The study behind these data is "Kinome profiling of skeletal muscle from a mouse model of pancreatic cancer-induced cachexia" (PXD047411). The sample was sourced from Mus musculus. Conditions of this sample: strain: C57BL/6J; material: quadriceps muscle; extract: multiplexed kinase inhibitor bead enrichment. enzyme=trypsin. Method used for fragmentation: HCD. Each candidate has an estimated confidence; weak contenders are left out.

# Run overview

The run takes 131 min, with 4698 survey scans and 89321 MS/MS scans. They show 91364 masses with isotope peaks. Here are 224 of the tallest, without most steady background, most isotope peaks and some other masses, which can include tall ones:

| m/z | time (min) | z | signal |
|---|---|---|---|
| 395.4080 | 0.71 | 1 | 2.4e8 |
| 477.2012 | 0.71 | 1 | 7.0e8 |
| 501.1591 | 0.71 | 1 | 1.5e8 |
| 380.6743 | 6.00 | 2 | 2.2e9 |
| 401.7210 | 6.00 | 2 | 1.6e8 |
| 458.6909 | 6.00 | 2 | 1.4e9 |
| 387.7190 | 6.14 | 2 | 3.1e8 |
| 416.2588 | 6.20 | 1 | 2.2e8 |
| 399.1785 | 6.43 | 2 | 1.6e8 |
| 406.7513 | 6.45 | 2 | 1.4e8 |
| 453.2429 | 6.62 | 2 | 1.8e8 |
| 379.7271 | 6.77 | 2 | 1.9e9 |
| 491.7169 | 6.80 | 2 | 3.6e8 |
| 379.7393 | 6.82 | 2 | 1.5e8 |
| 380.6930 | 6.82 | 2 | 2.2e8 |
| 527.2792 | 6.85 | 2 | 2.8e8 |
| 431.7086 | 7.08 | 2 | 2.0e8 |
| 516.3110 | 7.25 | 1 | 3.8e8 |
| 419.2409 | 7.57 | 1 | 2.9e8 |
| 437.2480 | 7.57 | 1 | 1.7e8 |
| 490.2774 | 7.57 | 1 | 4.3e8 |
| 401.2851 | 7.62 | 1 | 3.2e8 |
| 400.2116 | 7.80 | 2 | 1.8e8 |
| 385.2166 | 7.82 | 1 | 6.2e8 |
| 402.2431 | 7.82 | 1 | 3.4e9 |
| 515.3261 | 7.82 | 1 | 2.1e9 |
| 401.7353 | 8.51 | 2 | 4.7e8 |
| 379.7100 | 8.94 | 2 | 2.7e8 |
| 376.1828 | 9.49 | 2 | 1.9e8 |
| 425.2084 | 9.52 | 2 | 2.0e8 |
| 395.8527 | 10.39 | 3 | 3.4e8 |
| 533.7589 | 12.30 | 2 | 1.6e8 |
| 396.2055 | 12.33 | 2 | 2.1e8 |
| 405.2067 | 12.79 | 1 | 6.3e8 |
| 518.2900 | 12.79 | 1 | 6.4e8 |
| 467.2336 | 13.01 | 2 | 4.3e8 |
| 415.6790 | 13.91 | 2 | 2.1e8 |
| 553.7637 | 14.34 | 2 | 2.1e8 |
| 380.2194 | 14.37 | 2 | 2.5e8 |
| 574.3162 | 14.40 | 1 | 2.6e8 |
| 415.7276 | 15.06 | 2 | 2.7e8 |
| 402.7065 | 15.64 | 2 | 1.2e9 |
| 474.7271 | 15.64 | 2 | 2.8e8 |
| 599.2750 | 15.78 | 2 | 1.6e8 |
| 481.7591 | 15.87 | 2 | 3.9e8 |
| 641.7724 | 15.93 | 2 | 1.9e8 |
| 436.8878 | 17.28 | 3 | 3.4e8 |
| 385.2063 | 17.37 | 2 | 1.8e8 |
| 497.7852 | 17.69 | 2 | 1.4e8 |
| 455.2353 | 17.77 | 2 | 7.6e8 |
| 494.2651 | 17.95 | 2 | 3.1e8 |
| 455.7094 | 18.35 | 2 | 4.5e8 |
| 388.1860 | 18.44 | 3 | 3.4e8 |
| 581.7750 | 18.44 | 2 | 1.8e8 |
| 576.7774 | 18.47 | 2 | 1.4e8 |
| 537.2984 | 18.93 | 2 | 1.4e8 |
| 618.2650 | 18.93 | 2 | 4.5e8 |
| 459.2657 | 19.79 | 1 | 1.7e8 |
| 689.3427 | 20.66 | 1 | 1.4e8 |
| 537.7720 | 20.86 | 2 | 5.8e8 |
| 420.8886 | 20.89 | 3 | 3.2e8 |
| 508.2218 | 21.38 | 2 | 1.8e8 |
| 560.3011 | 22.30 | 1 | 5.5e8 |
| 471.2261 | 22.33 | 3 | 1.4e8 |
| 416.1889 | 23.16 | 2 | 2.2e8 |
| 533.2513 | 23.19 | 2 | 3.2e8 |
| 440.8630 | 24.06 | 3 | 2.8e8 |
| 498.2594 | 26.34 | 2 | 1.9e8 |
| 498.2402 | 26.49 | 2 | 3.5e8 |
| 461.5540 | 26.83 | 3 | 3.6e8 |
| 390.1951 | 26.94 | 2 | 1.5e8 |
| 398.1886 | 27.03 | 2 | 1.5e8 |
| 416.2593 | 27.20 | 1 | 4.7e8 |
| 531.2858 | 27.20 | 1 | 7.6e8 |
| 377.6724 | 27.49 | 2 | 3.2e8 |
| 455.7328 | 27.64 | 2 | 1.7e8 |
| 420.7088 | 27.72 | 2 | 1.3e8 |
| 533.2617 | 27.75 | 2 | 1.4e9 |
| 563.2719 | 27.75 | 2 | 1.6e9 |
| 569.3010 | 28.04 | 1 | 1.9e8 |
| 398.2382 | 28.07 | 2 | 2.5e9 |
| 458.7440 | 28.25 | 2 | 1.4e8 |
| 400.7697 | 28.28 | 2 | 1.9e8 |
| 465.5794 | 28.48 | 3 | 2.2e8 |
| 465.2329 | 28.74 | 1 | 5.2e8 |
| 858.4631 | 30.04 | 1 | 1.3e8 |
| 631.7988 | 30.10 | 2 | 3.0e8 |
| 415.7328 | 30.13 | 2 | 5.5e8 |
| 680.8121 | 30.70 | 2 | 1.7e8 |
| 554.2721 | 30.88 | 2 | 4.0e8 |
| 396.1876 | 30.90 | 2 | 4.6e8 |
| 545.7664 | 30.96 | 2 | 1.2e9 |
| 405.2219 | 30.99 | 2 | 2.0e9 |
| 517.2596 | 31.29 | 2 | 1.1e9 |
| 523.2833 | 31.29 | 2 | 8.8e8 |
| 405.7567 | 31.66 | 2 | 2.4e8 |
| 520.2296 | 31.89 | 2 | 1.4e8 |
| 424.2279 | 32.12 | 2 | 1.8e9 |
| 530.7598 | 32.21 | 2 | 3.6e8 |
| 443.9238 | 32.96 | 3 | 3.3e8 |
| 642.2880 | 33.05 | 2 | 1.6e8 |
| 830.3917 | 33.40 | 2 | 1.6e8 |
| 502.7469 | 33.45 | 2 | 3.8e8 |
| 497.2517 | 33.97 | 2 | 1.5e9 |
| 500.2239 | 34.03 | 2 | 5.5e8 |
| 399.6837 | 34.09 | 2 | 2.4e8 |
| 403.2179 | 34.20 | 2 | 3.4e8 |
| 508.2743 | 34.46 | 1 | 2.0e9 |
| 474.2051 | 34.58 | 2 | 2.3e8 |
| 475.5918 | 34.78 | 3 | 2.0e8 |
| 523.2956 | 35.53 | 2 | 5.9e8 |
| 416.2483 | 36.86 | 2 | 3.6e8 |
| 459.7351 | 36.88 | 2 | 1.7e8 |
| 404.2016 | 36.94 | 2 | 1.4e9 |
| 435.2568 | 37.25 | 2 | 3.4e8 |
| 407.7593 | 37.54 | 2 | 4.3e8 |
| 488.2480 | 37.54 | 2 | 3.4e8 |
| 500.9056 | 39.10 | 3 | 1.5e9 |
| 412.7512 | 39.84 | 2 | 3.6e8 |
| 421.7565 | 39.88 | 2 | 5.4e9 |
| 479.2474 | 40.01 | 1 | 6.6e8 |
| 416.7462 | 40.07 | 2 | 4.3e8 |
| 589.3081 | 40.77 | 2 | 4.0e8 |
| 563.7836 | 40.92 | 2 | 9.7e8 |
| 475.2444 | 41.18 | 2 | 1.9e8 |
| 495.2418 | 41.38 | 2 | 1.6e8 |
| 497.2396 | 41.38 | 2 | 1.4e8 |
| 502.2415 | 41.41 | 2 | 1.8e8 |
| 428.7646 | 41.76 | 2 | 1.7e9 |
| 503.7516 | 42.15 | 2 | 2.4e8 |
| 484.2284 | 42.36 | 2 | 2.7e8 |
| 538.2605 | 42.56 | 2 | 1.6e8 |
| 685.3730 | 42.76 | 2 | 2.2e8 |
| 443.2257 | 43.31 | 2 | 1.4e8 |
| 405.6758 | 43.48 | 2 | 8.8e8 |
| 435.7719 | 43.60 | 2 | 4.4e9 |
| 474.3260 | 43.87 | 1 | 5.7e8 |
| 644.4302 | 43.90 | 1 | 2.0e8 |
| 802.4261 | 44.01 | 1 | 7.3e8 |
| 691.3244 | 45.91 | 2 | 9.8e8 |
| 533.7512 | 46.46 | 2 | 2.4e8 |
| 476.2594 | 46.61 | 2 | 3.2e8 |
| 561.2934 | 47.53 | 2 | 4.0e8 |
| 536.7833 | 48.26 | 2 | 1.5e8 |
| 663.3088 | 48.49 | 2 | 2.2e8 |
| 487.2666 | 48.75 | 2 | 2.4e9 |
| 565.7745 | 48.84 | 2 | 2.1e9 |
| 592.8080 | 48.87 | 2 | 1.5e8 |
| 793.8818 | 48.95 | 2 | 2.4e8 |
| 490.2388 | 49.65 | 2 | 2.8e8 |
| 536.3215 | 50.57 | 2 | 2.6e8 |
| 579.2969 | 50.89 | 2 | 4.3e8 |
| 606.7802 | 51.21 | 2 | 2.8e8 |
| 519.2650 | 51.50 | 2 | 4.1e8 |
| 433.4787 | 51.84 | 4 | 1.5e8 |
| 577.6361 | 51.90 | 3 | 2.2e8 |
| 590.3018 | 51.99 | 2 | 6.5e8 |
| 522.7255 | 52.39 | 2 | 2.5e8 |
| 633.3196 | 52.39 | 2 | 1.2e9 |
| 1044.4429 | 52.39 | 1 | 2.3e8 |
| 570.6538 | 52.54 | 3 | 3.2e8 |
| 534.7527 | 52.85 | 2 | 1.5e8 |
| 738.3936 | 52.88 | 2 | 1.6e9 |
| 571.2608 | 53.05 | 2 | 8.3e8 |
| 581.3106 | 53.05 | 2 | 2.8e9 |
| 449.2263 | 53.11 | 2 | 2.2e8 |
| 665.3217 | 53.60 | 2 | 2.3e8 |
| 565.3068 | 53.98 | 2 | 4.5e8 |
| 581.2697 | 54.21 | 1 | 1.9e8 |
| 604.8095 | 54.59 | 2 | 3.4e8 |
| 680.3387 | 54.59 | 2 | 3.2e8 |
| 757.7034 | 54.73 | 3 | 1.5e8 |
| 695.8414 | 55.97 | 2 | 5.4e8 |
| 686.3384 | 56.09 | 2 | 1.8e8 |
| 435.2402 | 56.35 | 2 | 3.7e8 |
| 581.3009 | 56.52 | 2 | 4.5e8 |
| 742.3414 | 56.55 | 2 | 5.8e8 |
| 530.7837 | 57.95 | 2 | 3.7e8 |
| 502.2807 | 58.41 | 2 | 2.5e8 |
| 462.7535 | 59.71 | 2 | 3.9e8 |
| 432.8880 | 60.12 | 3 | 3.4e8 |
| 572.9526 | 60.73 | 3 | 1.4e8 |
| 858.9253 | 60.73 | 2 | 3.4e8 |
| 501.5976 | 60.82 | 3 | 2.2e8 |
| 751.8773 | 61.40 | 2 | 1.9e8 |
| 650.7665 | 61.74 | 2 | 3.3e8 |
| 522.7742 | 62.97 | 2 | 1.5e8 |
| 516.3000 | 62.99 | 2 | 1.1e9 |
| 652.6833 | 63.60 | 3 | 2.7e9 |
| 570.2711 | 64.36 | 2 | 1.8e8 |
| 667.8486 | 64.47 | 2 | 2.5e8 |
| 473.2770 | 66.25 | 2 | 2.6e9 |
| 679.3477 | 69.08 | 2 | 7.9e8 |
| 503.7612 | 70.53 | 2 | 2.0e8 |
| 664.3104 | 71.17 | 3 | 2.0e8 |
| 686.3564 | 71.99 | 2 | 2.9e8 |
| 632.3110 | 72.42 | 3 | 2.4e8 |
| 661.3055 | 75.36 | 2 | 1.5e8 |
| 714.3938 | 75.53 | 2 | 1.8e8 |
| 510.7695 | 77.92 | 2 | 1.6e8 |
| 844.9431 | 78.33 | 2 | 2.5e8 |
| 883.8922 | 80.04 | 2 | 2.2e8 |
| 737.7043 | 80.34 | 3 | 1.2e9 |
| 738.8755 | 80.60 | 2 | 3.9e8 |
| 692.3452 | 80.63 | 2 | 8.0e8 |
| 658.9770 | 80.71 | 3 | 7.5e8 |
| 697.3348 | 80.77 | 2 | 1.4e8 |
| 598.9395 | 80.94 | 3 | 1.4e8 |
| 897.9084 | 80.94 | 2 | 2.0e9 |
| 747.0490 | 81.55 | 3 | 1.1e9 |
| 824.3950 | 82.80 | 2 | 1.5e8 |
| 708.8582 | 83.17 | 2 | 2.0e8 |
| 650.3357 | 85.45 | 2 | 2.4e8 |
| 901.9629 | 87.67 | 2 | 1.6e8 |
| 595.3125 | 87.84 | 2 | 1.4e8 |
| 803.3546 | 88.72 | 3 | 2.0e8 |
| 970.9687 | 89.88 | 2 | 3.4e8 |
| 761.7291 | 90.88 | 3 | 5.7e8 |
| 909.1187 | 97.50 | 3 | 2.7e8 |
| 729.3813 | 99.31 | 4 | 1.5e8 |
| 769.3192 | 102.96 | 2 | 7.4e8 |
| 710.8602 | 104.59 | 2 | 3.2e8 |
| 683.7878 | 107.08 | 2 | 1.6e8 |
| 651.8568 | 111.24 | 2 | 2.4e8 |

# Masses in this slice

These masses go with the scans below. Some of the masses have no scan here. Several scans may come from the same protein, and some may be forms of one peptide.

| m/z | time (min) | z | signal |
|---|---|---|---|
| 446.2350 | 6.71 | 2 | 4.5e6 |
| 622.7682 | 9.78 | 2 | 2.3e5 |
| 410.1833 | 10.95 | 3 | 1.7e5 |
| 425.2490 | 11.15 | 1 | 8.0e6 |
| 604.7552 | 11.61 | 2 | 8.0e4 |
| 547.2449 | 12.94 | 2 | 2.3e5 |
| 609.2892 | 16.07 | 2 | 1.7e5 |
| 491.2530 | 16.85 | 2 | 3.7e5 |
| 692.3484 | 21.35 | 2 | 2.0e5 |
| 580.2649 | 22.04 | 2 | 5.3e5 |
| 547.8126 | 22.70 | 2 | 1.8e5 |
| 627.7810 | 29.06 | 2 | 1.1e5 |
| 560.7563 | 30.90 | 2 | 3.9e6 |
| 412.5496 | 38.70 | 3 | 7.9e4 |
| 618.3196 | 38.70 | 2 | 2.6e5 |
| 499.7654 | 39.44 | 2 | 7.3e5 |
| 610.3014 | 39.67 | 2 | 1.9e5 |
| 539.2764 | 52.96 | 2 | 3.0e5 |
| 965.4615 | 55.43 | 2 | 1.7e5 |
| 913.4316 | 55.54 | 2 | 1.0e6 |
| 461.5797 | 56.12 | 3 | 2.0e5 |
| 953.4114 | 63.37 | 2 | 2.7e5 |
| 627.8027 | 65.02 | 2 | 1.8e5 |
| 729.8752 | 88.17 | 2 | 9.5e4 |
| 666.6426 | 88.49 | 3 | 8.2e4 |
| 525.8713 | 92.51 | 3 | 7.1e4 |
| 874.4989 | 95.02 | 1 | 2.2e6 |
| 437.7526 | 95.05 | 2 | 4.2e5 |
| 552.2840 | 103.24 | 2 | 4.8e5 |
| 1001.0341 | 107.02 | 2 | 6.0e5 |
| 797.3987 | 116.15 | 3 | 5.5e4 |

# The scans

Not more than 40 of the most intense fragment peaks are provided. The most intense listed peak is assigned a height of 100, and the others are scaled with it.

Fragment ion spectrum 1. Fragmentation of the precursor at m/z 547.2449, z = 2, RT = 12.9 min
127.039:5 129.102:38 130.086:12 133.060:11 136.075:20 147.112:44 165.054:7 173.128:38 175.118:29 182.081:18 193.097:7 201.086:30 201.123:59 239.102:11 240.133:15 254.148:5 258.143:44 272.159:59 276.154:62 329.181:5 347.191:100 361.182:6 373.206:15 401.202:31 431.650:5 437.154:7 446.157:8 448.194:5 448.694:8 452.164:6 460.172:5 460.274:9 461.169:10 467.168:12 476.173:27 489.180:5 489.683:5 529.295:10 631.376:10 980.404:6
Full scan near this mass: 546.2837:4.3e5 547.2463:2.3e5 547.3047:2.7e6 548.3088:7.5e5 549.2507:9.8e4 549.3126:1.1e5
Annotated peaks: 182.081 y1, 239.102 y2, 980.404 y9, 201.123 b2, 329.181 b3, 448.194 b9-NH3++, 173.128 a2, 136.075 Imm-Y
Peptide candidates:
#1 LSQSHSNTGY	0.99
From: Caveolae-associated protein 4 (Cavin4, A2AMM0)

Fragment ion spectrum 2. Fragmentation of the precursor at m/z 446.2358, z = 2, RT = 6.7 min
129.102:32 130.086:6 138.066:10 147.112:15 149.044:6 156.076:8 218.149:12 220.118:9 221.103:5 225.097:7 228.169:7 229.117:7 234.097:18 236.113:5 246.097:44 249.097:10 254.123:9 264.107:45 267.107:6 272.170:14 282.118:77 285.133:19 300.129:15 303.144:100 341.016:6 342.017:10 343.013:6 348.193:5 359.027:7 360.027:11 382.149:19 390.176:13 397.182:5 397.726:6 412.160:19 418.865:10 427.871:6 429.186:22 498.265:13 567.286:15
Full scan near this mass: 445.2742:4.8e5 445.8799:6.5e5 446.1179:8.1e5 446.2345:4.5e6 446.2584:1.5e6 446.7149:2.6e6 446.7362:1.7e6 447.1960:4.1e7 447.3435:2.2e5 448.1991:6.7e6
Annotated peaks: 147.112 y1, 267.107 b2, 129.102 y1-H2O, 130.086 y1-NH3, 249.097 b2-H2O
Peptide candidates:
#1 EHIDHIK	0.80
From: Caveolae-associated protein 4 (Cavin4, A2AMM0), if the peptide is right

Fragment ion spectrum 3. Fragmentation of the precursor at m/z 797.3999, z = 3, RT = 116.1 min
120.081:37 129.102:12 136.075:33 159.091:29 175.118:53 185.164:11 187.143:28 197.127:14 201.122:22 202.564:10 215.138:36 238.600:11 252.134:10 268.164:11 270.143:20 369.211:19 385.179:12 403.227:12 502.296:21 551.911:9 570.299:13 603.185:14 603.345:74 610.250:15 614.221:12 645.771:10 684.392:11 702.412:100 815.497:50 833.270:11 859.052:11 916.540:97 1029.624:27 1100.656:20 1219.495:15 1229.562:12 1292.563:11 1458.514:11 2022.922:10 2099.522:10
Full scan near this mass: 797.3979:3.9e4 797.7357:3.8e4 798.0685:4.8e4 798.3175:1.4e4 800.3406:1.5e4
Annotated peaks: 175.118 y1, 403.227 y3, 502.296 y4, 603.345 y5, 702.412 y6, 815.497 y7, 916.540 y8, 1029.624 y9, 1100.656 y10, 201.122 b2, 1219.495 b11, 684.392 y6-H2O, 270.143 b3-H2O, 369.211 b4-H2O, 187.143 int LT-CO, 197.127 int LT-H2O, 215.138 int LT
Peptide candidates:
#1 LSSVTEDEDQDAALTIVTVLDR	0.99
From: Caveolae-associated protein 4 (Cavin4, A2AMM0)

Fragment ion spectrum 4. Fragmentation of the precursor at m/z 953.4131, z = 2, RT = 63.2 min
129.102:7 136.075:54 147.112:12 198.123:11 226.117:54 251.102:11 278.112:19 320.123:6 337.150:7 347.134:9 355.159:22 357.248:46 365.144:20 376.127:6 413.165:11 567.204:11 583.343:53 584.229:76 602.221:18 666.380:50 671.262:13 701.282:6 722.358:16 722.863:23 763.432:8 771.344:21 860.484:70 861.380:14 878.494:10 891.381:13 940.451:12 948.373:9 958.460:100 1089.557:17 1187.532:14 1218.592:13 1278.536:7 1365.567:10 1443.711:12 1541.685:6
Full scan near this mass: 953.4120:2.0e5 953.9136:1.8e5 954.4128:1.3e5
Annotated peaks: 147.112 y1, 357.248 y3, 583.343 y5, 958.460 y8, 1187.532 y11, 1541.685 y14, 771.344 y14++, 278.112 b3, 365.144 b4, 948.373 b10, 129.102 y1-H2O, 666.380 y6-H3PO4, 763.432 y7-H3PO4, 860.484 y8-H3PO4, 940.451 y8-H2O, 1089.557 y11-H3PO4, 1218.592 y12-H3PO4, 1443.711 y14-H3PO4, 722.358 y14-H3PO4++, 347.134 b4-H2O, 701.282 b7-H2O, 337.150 a4, 198.123 int PQ-CO, 226.117 int PQ, 251.102 int YS, 355.159 int PQE, 376.127 int PPT[+79.9663], 584.229 int PQEGGD, 602.221 int PPT[+79.9663]PE, 136.075 Imm-Y, 722.863 y14-H3PO4++ isotope
Peptide candidates:
#1 GGYSPQEGGDPPT[+79.9663]PEPLK	0.98
From: Caveolae-associated protein 4 (Cavin4, A2AMM0)

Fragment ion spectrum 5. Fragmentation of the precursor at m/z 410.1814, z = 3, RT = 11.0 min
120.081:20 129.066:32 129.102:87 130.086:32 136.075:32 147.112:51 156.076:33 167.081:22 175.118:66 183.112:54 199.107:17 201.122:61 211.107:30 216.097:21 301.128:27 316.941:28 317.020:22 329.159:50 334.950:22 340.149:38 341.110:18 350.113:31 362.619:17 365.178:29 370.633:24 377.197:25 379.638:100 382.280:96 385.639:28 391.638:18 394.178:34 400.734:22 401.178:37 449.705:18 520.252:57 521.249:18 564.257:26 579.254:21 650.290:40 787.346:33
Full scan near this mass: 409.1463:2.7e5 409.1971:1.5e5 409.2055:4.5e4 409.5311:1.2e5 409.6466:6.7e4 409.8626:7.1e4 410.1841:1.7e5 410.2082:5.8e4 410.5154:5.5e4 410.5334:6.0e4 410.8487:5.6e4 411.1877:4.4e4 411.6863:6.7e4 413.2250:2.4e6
Annotated peaks: 175.118 y1, 377.197 y3, 787.346 y7, 394.178 y7++, 564.257 y10++, 216.097 b2, 579.254 b5, 650.290 b6
Peptide candidates:
#1 TNPEHASDAMR	0.99
From: RNA-binding protein 3 (Rbm3, O89086)

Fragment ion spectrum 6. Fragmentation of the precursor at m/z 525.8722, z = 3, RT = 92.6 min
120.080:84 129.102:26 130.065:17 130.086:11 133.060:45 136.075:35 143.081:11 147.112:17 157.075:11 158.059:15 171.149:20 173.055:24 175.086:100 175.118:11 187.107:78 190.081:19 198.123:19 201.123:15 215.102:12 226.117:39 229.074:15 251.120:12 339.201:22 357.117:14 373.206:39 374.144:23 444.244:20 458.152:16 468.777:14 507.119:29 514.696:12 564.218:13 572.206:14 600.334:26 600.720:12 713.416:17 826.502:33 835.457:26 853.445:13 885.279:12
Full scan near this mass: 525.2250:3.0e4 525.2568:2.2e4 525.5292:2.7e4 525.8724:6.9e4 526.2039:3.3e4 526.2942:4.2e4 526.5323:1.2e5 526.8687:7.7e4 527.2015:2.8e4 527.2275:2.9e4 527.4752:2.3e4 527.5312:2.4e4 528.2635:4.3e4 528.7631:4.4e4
Annotated peaks: none
Peptide candidates: unknown

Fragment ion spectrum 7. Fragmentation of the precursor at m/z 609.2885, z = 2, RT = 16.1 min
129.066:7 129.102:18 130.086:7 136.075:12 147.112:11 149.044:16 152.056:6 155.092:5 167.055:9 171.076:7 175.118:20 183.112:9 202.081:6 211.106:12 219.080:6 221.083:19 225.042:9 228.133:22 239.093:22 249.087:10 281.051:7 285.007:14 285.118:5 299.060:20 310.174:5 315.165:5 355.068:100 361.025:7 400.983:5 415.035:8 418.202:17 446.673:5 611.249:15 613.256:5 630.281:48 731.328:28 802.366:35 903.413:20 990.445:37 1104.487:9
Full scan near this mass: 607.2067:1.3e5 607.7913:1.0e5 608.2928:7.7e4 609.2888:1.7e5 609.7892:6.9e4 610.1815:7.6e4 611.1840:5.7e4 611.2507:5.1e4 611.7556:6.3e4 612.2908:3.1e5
Annotated peaks: 175.118 y1, 418.202 y3, 630.281 y5, 731.328 y6, 802.366 y7, 903.413 y8, 990.445 y9, 1104.487 y10, 228.133 b2, 315.165 b3, 613.256 y5-NH3, 211.106 b2-NH3, 202.081 int NS
Peptide candidates:
#1 INSTATPDQDR	0.99
From: STE20-like serine/threonine-protein kinase (Slk, O54988)

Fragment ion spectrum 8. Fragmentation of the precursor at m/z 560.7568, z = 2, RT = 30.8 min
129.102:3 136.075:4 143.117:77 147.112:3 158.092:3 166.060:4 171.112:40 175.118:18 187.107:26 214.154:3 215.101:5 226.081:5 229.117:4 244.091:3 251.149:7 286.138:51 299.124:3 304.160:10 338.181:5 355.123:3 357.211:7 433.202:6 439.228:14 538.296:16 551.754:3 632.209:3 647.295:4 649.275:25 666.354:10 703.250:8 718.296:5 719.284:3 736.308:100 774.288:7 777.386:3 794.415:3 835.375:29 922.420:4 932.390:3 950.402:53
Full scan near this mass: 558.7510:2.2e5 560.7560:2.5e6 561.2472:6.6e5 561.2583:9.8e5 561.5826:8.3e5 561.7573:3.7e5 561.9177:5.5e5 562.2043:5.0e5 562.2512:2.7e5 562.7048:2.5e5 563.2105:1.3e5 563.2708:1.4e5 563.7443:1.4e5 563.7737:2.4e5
Annotated peaks: 175.118 y1, 304.160 y2, 433.202 y3, 649.275 y5, 736.308 y6, 835.375 y7, 950.402 y8, 171.112 b2, 286.138 b3, 158.092 y1-NH3, 718.296 y6-H2O, 719.284 y6-NH3, 932.390 y8-H2O, 143.117 a2, 551.754 precursor-H2O++, 187.107 int VS, 215.101 int DV, 229.117 int LD
Peptide candidates:
#1 GLDVSSEEER	0.99
From: Ribosyldihydronicotinamide dehydrogenase [quinone] (Nqo2, Q9JI75)

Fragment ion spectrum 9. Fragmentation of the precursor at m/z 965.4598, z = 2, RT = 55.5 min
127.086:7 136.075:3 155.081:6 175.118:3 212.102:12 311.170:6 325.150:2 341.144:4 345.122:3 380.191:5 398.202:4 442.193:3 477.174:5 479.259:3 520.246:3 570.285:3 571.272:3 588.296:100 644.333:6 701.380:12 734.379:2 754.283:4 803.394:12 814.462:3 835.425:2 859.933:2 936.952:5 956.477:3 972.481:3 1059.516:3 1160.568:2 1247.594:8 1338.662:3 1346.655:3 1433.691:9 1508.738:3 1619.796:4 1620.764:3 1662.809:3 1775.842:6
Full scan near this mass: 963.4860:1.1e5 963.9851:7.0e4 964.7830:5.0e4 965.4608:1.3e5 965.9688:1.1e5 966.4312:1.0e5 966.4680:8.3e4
Annotated peaks: 175.118 y1, 644.333 y6, 1338.662 y13, 1508.738 y15, 803.394 y16++, 1662.809 y17, 1775.842 y18, 936.952 y19++, 155.081 b2, 325.150 b4, 127.086 a2
Peptide candidates:
#1 GPP[+15.9949]GPP[+15.9949]GPP[+15.9949]GEQGLP[+15.9949]GIEGR	0.35
From: Collagen type V alpha 3 chain (Col5a3, Q9JLI2), if the peptide is right

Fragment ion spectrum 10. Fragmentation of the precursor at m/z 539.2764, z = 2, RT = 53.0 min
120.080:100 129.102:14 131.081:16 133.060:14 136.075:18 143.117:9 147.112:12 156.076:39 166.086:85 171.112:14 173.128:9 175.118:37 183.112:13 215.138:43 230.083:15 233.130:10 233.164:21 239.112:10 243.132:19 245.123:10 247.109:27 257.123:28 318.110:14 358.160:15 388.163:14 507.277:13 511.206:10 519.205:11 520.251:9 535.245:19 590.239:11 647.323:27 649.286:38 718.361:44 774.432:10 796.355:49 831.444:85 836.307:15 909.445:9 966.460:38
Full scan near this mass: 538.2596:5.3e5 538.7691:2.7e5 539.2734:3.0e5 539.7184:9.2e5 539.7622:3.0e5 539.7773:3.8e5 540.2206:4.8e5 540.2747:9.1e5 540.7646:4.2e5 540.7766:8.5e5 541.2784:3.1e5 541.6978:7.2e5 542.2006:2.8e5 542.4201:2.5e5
Annotated peaks: 175.118 y1, 647.323 y5, 718.361 y6, 831.444 y7, 247.109 b2, 183.112 b2-CH4SO, 507.277 precursor-CH4SO++
Peptide candidates:
#1 VM[+15.9949]LASWAQR	0.99
From: Ribosyldihydronicotinamide dehydrogenase [quinone] (Nqo2, Q9JI75)
Apparently also in the isolation window: IGLFNSSADR [z=2] - 171.112 b2, 535.245 y5, 649.286 y6, 796.355 y7, 909.445 y8, 966.460 y9

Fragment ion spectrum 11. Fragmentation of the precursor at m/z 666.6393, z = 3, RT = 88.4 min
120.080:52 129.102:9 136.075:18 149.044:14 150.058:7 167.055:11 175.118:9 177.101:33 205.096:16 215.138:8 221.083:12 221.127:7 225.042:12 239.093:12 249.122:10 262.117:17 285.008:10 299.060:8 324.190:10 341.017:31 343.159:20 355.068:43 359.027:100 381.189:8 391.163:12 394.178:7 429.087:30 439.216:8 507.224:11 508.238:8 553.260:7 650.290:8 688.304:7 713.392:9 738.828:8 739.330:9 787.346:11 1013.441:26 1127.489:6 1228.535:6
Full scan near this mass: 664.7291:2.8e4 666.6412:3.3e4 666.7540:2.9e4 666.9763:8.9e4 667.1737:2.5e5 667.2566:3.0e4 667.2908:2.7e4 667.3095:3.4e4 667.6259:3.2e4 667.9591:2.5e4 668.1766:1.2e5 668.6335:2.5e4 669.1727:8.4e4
Relative to scan 5, the neutral mass is about 769.37 Da heavier. Shared peaks include that scan's y1, y7 and y7++.
Annotated peaks: 175.118 y1, 650.290 y6, 787.346 y7, 394.178 y7++, 1013.441 y9, 507.224 y9++, 1127.489 y10, 1228.535 y11, 688.304 y12++, 738.828 y13++, 205.096 b2, 262.117 b3, 177.101 a2, 120.080 Imm-F, 739.330 y13++ isotope
Peptide candidates:
#1 GFGFITFTNPEHASDAMR	0.99
From: RNA-binding protein 3 (Rbm3, O89086)

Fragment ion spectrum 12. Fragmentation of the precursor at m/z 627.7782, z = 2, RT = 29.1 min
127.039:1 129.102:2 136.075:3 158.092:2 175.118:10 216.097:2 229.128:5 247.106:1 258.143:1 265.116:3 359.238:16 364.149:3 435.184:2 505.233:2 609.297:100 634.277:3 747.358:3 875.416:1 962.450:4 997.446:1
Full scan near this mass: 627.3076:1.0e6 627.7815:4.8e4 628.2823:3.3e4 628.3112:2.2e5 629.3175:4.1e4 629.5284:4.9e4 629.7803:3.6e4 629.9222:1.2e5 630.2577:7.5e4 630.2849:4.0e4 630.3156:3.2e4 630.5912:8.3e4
Annotated peaks: 175.118 y1, 505.233 y4, 634.277 y5, 747.358 y6, 875.416 y7, 962.450 y8, 158.092 y1-NH3, 265.116 a2, 136.075 Imm-Y
Peptide candidates:
#1 EYSQLENESR	0.99
From: Isoform 3 of Titin (Ttn, A2ASS6-3)

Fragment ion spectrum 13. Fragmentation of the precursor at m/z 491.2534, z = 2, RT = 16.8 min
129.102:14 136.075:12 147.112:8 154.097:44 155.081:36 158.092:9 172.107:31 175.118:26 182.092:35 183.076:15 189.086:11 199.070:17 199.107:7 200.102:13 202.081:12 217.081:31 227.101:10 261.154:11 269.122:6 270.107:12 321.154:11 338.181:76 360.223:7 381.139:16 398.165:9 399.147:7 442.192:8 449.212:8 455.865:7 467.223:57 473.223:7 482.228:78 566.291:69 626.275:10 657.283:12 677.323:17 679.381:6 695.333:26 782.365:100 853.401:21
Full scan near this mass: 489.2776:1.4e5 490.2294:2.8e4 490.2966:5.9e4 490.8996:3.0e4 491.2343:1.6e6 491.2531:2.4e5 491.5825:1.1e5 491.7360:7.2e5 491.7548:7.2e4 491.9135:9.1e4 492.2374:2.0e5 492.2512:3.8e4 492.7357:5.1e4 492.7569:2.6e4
Annotated peaks: 147.112 y1, 261.154 y2, 360.223 y3, 679.381 y6, 202.081 b2, 129.102 y1-H2O, 136.075 Imm-Y
Peptide candidates:
#1 SNTGYVVNK	0.80
From: Caveolae-associated protein 4 (Cavin4, A2AMM0), if the peptide is right

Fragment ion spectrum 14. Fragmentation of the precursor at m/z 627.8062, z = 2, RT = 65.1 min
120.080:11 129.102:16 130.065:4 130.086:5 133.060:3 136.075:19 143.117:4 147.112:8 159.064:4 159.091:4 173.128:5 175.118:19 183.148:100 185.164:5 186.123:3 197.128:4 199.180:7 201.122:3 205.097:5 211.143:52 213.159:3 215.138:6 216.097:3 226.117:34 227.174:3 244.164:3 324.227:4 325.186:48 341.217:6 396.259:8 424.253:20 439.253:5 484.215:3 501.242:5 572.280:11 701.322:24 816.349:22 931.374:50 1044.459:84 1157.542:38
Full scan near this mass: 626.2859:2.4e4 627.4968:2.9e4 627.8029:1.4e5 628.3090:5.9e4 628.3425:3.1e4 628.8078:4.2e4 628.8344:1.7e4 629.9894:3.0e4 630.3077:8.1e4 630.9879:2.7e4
Annotated peaks: 175.118 y1, 501.242 y3, 572.280 y4, 701.322 y5, 816.349 y6, 931.374 y7, 1044.459 y8, 1157.542 y9, 211.143 b2, 324.227 b3, 439.253 b4, 484.215 y3-NH3, 183.148 a2, 199.180 int LL-CO, 227.174 int LL, 136.075 Imm-Y
Peptide candidates:
#1 PLLDDEAYYR	0.90
From: Carnitine O-palmitoyltransferase 1, muscle isoform (Cpt1b, Q924X2)

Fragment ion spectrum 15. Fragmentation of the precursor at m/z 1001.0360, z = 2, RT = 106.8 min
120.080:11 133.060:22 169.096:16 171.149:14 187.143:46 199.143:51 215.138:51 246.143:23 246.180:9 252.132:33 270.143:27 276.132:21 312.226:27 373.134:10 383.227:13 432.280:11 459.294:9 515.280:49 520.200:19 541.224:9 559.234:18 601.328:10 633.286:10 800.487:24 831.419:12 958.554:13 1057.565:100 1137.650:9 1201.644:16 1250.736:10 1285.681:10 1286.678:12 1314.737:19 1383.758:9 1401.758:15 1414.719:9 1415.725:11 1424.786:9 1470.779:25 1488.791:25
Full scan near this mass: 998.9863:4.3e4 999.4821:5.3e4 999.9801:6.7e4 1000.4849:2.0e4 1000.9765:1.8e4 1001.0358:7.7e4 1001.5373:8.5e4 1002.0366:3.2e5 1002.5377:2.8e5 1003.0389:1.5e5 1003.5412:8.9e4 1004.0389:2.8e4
Annotated peaks: 246.180 y2, 432.280 y4, 800.487 y8, 1057.565 y10, 1285.681 y12, 1414.719 y13, 199.143 b2, 312.226 b3, 459.294 b4, 831.419 b7, 171.149 a2, 373.134 int QED, 520.200 int FQED, 120.080 Imm-F, 1286.678 y12 isotope, 1415.725 y13 isotope
Peptide candidates:
#1 VVIFQEDIPC[+57.0215]PASLSVVK	0.99
From: Caveolae-associated protein 4 (Cavin4, A2AMM0)

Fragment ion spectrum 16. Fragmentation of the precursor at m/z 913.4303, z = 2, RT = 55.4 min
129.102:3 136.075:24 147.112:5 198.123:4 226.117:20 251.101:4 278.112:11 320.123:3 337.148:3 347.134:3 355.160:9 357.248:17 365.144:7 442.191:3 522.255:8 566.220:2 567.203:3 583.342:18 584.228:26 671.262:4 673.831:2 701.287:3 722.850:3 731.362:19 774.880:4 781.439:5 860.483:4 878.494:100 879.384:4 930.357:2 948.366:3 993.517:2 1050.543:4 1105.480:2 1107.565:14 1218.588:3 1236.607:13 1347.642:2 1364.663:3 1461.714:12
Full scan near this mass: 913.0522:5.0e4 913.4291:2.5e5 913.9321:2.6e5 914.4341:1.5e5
Against scan 4, the neutral mass is about 79.97 Da lighter. Shared peaks include that scan's b3, b4, b10, y1, y3 and y5. Moved by the same mass, divided by the ion's charge: that scan's y8 to 878.494, y11 to 1107.565, y14 to 1461.714, y14++ to 731.362.
Annotated peaks: 147.112 y1, 357.248 y3, 583.342 y5, 781.439 y7, 878.494 y8, 993.517 y9, 1050.543 y10, 1107.565 y11, 1236.607 y12, 1364.663 y13, 1461.714 y14, 731.362 y14++, 774.880 y15++, 278.112 b3, 365.144 b4, 948.366 b10, 129.102 y1-H2O, 860.483 y8-H2O, 1218.588 y12-H2O, 1347.642 y13-NH3, 673.831 y13-H2O++, 722.850 y14-NH3++, 347.134 b4-H2O, 701.287 b7-H2O, 930.357 b10-H2O, 337.148 a4, 198.123 int PQ-CO, 226.117 int PQ, 251.101 int YS, 355.160 int PQE, 442.191 int SPQE, 522.255 int PPTPE, 584.228 int PQEGGD, 136.075 Imm-Y
Peptide candidates:
#1 GGYSPQEGGDPPTPEPLK	0.99
From: Caveolae-associated protein 4 (Cavin4, A2AMM0)

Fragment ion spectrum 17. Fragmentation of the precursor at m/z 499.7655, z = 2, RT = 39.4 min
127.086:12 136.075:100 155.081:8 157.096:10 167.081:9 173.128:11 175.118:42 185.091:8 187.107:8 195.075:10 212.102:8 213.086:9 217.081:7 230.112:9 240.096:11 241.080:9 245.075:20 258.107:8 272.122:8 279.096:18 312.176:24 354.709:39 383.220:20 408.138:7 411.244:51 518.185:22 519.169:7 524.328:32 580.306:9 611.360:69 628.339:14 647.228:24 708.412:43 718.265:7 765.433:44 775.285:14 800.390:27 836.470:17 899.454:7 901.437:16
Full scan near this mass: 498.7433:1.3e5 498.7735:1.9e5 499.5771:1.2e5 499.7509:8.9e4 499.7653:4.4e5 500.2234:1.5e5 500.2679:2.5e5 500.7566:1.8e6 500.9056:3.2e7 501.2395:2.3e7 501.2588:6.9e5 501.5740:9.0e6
Annotated peaks: 175.118 y1, 628.339 y6, 899.454 y9, 157.096 b2, 272.122 b3
Peptide candidates:
#1 VGDVGPLGER	0.90
From: Collagen type V alpha 3 chain (Col5a3, Q9JLI2)

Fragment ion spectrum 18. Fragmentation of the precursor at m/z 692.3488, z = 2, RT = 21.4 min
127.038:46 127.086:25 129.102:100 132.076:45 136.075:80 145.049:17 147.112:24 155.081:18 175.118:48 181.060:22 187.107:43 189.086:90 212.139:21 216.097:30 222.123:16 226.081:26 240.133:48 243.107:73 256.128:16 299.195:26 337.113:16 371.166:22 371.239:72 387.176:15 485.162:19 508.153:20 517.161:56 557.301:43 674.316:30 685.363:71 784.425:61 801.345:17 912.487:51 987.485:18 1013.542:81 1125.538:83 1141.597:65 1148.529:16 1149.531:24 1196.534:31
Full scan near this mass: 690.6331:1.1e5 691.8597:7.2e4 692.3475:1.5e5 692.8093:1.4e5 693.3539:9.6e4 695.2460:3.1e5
Annotated peaks: 175.118 y1, 371.239 y3, 557.301 y5, 685.363 y6, 784.425 y7, 912.487 y8, 1013.542 y9, 1141.597 y10, 243.107 b2, 371.166 b3, 226.081 b2-NH3
Peptide candidates:
#1 NQQTQVQGEPVR	0.99
From: Isoform 3 of Titin (Ttn, A2ASS6-3)

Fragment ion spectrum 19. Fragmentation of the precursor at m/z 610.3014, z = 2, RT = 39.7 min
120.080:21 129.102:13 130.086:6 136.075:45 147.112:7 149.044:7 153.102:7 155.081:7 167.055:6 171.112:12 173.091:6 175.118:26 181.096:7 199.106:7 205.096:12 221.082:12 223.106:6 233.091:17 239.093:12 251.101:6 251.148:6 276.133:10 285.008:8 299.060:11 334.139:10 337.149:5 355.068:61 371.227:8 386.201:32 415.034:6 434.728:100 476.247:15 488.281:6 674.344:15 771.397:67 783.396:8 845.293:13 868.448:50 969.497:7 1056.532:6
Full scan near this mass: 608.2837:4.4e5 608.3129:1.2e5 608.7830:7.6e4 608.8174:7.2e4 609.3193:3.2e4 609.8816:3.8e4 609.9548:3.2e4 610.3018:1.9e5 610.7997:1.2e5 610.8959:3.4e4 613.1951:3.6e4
Annotated peaks: 175.118 y1, 488.281 y4, 674.344 y6, 771.397 y7, 386.201 y7++, 868.448 y8, 434.728 y8++, 969.497 y9, 1056.532 y10, 251.101 b2, 476.247 y9-H2O++, 233.091 b2-H2O, 334.139 b3-H2O, 223.106 a2, 155.081 int PG, 171.112 int TP-CO, 181.096 int TP-H2O, 199.106 int TP, 136.075 Imm-Y
Peptide candidates:
#1 YSTPPGEALER	0.99
From: Isoform 3 of Titin (Ttn, A2ASS6-3) (or a close relative)

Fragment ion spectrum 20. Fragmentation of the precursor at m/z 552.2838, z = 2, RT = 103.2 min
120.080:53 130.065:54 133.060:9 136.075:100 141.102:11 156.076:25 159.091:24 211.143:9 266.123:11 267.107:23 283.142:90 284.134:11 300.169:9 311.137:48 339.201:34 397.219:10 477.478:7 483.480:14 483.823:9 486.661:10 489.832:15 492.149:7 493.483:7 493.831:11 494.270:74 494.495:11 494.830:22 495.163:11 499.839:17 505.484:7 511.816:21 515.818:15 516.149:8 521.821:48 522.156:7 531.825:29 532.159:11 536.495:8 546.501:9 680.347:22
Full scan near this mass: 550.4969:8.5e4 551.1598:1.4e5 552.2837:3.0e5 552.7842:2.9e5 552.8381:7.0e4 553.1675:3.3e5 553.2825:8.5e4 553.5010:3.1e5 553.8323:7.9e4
Annotated peaks: 156.076 y1, 284.134 y2, 397.219 y3, 494.270 y4, 680.347 y5, 311.137 b2, 266.123 y2-H2O, 267.107 y2-NH3, 283.142 a2, 211.143 int PL, 300.169 int LW, 339.201 int PLQ, 120.080 Imm-F, 136.075 Imm-Y, 159.091 Imm-W
Peptide candidates:
#1 YFLWPLQH	0.99
From: Ribosyldihydronicotinamide dehydrogenase [quinone] (Nqo2, Q9JI75)

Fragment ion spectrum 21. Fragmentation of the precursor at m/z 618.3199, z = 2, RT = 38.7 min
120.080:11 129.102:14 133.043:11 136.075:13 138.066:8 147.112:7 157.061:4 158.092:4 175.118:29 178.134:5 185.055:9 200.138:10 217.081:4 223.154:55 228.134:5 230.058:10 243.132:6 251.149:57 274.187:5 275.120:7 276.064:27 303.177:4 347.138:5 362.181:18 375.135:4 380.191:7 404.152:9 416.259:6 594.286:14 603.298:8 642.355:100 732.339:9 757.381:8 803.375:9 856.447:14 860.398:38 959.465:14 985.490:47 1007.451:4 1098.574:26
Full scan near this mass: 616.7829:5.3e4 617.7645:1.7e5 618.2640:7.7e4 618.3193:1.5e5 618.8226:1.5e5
Annotated peaks: 175.118 y1, 303.177 y2, 416.259 y3, 642.355 y5, 757.381 y6, 1098.574 y9, 594.286 b5, 158.092 y1-NH3
Peptide candidates:
#1 HVEIDPEIQR	0.99

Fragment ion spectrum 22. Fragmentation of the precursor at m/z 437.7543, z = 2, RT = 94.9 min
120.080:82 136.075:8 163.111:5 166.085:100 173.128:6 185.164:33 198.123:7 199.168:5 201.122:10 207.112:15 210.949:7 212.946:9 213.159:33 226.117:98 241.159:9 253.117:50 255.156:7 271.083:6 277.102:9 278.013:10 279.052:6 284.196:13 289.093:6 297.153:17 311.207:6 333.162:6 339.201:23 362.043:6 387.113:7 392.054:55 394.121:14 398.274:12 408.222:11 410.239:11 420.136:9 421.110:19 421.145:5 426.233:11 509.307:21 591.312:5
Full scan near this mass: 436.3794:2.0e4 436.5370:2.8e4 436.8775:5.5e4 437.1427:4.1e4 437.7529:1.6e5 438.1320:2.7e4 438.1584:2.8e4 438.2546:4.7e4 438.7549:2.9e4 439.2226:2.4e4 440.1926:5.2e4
Annotated peaks: 166.085 y1, 253.117 y2, 591.312 y5, 213.159 b2, 284.196 b3, 509.307 b5, 185.164 a2, 173.128 int IS-CO, 198.123 int PQ-CO, 201.122 int IS, 226.117 int PQ, 297.153 int APQ, 339.201 int PQI, 410.239 int LAPQ, 426.233 int PQIS, 120.080 Imm-F
Peptide candidates:
#1 VLAPQISF	0.98
From: Ribosyldihydronicotinamide dehydrogenase [quinone] (Nqo2, Q9JI75)

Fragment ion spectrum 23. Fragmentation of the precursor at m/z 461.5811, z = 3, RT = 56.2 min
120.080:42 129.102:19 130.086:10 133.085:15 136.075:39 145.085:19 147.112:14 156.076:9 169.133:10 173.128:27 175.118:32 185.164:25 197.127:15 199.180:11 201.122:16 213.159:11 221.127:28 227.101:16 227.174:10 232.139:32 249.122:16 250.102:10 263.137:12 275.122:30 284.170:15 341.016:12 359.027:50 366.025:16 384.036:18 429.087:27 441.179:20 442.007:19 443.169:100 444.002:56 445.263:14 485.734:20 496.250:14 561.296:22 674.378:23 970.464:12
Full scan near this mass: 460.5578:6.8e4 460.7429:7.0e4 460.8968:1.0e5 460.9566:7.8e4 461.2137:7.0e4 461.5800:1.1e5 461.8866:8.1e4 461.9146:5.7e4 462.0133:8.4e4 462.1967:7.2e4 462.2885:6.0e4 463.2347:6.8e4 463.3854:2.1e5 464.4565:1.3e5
Annotated peaks: 147.112 y1, 284.170 y2, 496.250 y4, 970.464 y8, 485.734 y8++, 213.159 b2, 129.102 y1-H2O, 130.086 y1-NH3, 185.164 a2, 120.080 Imm-F
Peptide candidates:
#1 IVTVPEFTPDHK	0.90
From: Isoform 3 of Titin (Ttn, A2ASS6-3) (or a close relative)

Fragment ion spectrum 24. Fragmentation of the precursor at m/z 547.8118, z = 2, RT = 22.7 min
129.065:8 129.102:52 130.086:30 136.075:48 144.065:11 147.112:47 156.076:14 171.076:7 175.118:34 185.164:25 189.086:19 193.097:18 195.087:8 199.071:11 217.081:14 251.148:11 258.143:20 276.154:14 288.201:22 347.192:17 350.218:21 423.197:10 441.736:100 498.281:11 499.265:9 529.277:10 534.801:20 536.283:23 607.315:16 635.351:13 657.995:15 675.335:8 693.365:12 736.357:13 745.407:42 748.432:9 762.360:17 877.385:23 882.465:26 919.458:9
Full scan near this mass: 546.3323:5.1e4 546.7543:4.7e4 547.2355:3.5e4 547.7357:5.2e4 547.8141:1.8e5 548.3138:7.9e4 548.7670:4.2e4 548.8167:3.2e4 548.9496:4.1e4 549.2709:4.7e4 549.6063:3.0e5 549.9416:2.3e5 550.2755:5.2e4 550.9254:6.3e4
Annotated peaks: 147.112 y1, 276.154 y2, 347.192 y3, 745.407 y7, 882.465 y8, 441.736 y8++, 498.281 y9++, 350.218 b3, 536.283 b5, 635.351 b6, 748.432 b7, 129.102 y1-H2O, 130.086 y1-NH3, 258.143 y2-H2O, 185.164 a2, 195.087 int HG, 251.148 int LH, 423.197 int HGEV
Peptide candidates:
#1 VLHGEVIAEK	0.99
From: Very-long-chain (3R)-3-hydroxyacyl-CoA dehydratase 1 (Hacd1, Q9QY80)

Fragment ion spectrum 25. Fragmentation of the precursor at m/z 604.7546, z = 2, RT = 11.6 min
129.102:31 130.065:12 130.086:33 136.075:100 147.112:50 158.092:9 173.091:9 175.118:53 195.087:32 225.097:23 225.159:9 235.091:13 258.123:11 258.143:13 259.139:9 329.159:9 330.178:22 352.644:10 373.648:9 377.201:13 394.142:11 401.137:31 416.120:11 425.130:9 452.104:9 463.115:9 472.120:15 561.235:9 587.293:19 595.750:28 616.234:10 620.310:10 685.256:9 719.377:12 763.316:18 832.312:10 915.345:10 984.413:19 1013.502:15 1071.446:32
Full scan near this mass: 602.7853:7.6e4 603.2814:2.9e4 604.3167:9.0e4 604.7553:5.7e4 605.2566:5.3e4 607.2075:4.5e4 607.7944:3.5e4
Annotated peaks: 147.112 y1, 377.201 y3, 984.413 y8, 1071.446 y9, 225.097 b2, 616.234 b5, 832.312 b7, 129.102 y1-H2O, 130.086 y1-NH3, 258.143 y2-H2O, 685.256 b6-H2O, 915.345 b8-H2O, 595.750 precursor-H2O++
Peptide candidates:
#1 HSDEFSETEK	0.99
From: Caveolae-associated protein 4 (Cavin4, A2AMM0)

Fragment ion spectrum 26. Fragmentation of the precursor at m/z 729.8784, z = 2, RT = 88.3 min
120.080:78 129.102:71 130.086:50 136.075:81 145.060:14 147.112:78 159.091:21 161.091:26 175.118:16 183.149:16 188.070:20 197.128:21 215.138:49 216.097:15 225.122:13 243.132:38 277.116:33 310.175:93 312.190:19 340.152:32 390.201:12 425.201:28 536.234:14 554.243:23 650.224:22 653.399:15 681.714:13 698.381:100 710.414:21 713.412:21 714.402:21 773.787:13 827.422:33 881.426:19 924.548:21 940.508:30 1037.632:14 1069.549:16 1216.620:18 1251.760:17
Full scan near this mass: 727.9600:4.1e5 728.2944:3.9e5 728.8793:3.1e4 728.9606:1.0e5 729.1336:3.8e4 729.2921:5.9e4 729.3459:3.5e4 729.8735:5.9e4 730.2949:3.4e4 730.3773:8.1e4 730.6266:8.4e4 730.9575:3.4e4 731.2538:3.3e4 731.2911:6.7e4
Annotated peaks: 175.118 y1, 698.381 y6, 827.422 y7, 940.508 y8, 1069.549 y9, 1216.620 y10, 243.132 b2, 390.201 b3, 225.122 b2-H2O, 215.138 a2, 120.080 Imm-F
Peptide candidates:
#1 ELFELEPEVTPR	0.99
From: Isoform 3 of Titin (Ttn, A2ASS6-3)

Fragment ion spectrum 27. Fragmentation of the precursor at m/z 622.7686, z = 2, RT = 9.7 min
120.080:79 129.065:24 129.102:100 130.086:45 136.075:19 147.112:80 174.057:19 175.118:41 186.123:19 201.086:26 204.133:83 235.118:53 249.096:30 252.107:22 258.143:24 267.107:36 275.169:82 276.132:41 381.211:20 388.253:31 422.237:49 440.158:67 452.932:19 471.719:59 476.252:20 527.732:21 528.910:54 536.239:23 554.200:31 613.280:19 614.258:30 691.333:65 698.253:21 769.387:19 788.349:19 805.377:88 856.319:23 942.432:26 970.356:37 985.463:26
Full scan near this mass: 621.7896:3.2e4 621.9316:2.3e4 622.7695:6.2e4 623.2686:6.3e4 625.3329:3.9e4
Annotated peaks: 147.112 y1, 204.133 y2, 275.169 y3, 691.333 y8, 805.377 y9, 942.432 y10, 471.719 y10++, 536.239 y11++, 174.057 b1, 440.158 b3, 554.200 b4, 698.253 b6, 856.319 b8, 970.356 b9, 129.102 y1-H2O, 130.086 y1-NH3, 186.123 y2-H2O, 258.143 y3-NH3, 788.349 y9-NH3, 527.732 y11-NH3++, 614.258 precursor-NH3++, 129.065 int AG, 249.096 int EH-H2O, 252.107 int HN, 267.107 int EH
Peptide candidates:
#1 [+42.0106]-MEHNGSASNAGK	0.99
From: Caveolae-associated protein 4 (Cavin4, A2AMM0)

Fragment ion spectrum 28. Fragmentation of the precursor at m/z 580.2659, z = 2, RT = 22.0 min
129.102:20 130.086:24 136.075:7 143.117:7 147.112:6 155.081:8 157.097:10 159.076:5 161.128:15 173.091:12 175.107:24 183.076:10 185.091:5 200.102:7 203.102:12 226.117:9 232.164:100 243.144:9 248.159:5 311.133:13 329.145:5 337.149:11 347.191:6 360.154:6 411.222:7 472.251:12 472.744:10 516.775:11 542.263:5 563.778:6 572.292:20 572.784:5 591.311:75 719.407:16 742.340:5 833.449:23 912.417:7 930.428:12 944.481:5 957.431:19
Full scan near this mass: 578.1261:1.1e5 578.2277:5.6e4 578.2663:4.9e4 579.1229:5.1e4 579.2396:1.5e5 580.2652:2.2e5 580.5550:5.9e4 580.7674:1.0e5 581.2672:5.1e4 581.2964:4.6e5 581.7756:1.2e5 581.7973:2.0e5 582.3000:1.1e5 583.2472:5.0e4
Annotated peaks: 147.112 y1, 248.159 y2, 411.222 y3, 542.263 y4, 742.340 y6, 957.431 y9, 203.102 b2, 129.102 y1-H2O, 130.086 y1-NH3, 185.091 b2-H2O, 175.107 a2, 136.075 Imm-Y
Peptide candidates:
#1 TTGGTAEMYTK	0.99
From: Ribosyldihydronicotinamide dehydrogenase [quinone] (Nqo2, Q9JI75)

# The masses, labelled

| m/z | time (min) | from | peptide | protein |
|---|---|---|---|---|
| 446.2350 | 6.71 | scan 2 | EHIDHIK (uncertain) | Cavin4, if the peptide is right |
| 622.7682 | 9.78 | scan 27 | [+42.0106]-MEHNGSASNAGK | Cavin4 |
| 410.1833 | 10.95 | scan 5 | TNPEHASDAMR | Rbm3 |
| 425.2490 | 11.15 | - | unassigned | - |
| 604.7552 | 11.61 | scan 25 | HSDEFSETEK | Cavin4 |
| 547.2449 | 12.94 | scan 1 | LSQSHSNTGY | Cavin4 |
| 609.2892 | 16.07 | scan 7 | INSTATPDQDR | Slk |
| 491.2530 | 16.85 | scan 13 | SNTGYVVNK (uncertain) | Cavin4, if the peptide is right |
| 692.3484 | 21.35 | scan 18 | NQQTQVQGEPVR | Ttn |
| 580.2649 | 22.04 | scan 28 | TTGGTAEMYTK | Nqo2 |
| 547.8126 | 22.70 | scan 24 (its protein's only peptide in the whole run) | VLHGEVIAEK | Hacd1 (rests on one peptide) |
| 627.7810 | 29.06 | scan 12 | EYSQLENESR | Ttn |
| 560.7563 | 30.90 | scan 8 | GLDVSSEEER | Nqo2 |
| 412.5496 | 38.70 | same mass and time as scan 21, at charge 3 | HVEIDPEIQR | - |
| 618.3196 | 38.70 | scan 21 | HVEIDPEIQR | - |
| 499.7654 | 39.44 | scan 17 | VGDVGPLGER | Col5a3 |
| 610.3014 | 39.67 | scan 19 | YSTPPGEALER | Ttn (or a close relative) |
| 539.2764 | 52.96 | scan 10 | VM[+15.9949]LASWAQR | Nqo2 |
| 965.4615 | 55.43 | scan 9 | GPP[+15.9949]GPP[+15.9949]GPP[+15.9949]GEQGLP[+15.9949]GIEGR (only a guess) | Col5a3, if the peptide is right |
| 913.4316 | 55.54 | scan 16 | GGYSPQEGGDPPTPEPLK | Cavin4 |
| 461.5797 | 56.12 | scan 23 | IVTVPEFTPDHK | Ttn (or a close relative) |
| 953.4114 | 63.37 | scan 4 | GGYSPQEGGDPPT[+79.9663]PEPLK | Cavin4 |
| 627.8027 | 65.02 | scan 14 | PLLDDEAYYR | Cpt1b |
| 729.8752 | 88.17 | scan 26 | ELFELEPEVTPR | Ttn |
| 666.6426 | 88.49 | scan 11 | GFGFITFTNPEHASDAMR | Rbm3 |
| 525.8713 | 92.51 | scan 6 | unassigned | - |
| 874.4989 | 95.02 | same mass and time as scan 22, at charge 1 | VLAPQISF | Nqo2 |
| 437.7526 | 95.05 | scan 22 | VLAPQISF | Nqo2 |
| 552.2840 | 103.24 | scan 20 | YFLWPLQH | Nqo2 |
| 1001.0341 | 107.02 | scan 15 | VVIFQEDIPC[+57.0215]PASLSVVK | Cavin4 |
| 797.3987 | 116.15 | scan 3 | LSSVTEDEDQDAALTIVTVLDR | Cavin4 |

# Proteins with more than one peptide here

- Scans 1, 3, 4, 15, 16, 25 and 27: 6 peptides of Caveolae-associated protein 4 (Cavin4, A2AMM0). These scans cover residues 1-12, 18-39, 75-84, 132-149, 308-317 and 322-339 of its 362 residues. Scans 2 and 13 may belong here too.
- Scans 5 and 11: 2 peptides of RNA-binding protein 3 (Rbm3, O89086). These scans cover residues 48-65 of its 153 residues.
- Scans 8, 10, 20, 22 and 28: 5 peptides of Ribosyldihydronicotinamide dehydrogenase [quinone] (Nqo2, Q9JI75). These scans cover residues 148-158, 167-174, 184-201 and 203-211 of its 231 residues.
- Scans 12, 18, 19, 23 and 26: 5 peptides of Isoform 3 of Titin (Ttn, A2ASS6-3). These scans cover residues 4081-4092, 4211-4220, 4228-4239, 4944-4954 and 5234-5245 of its 5508 residues. 2 of the peptides could also come from a close relative.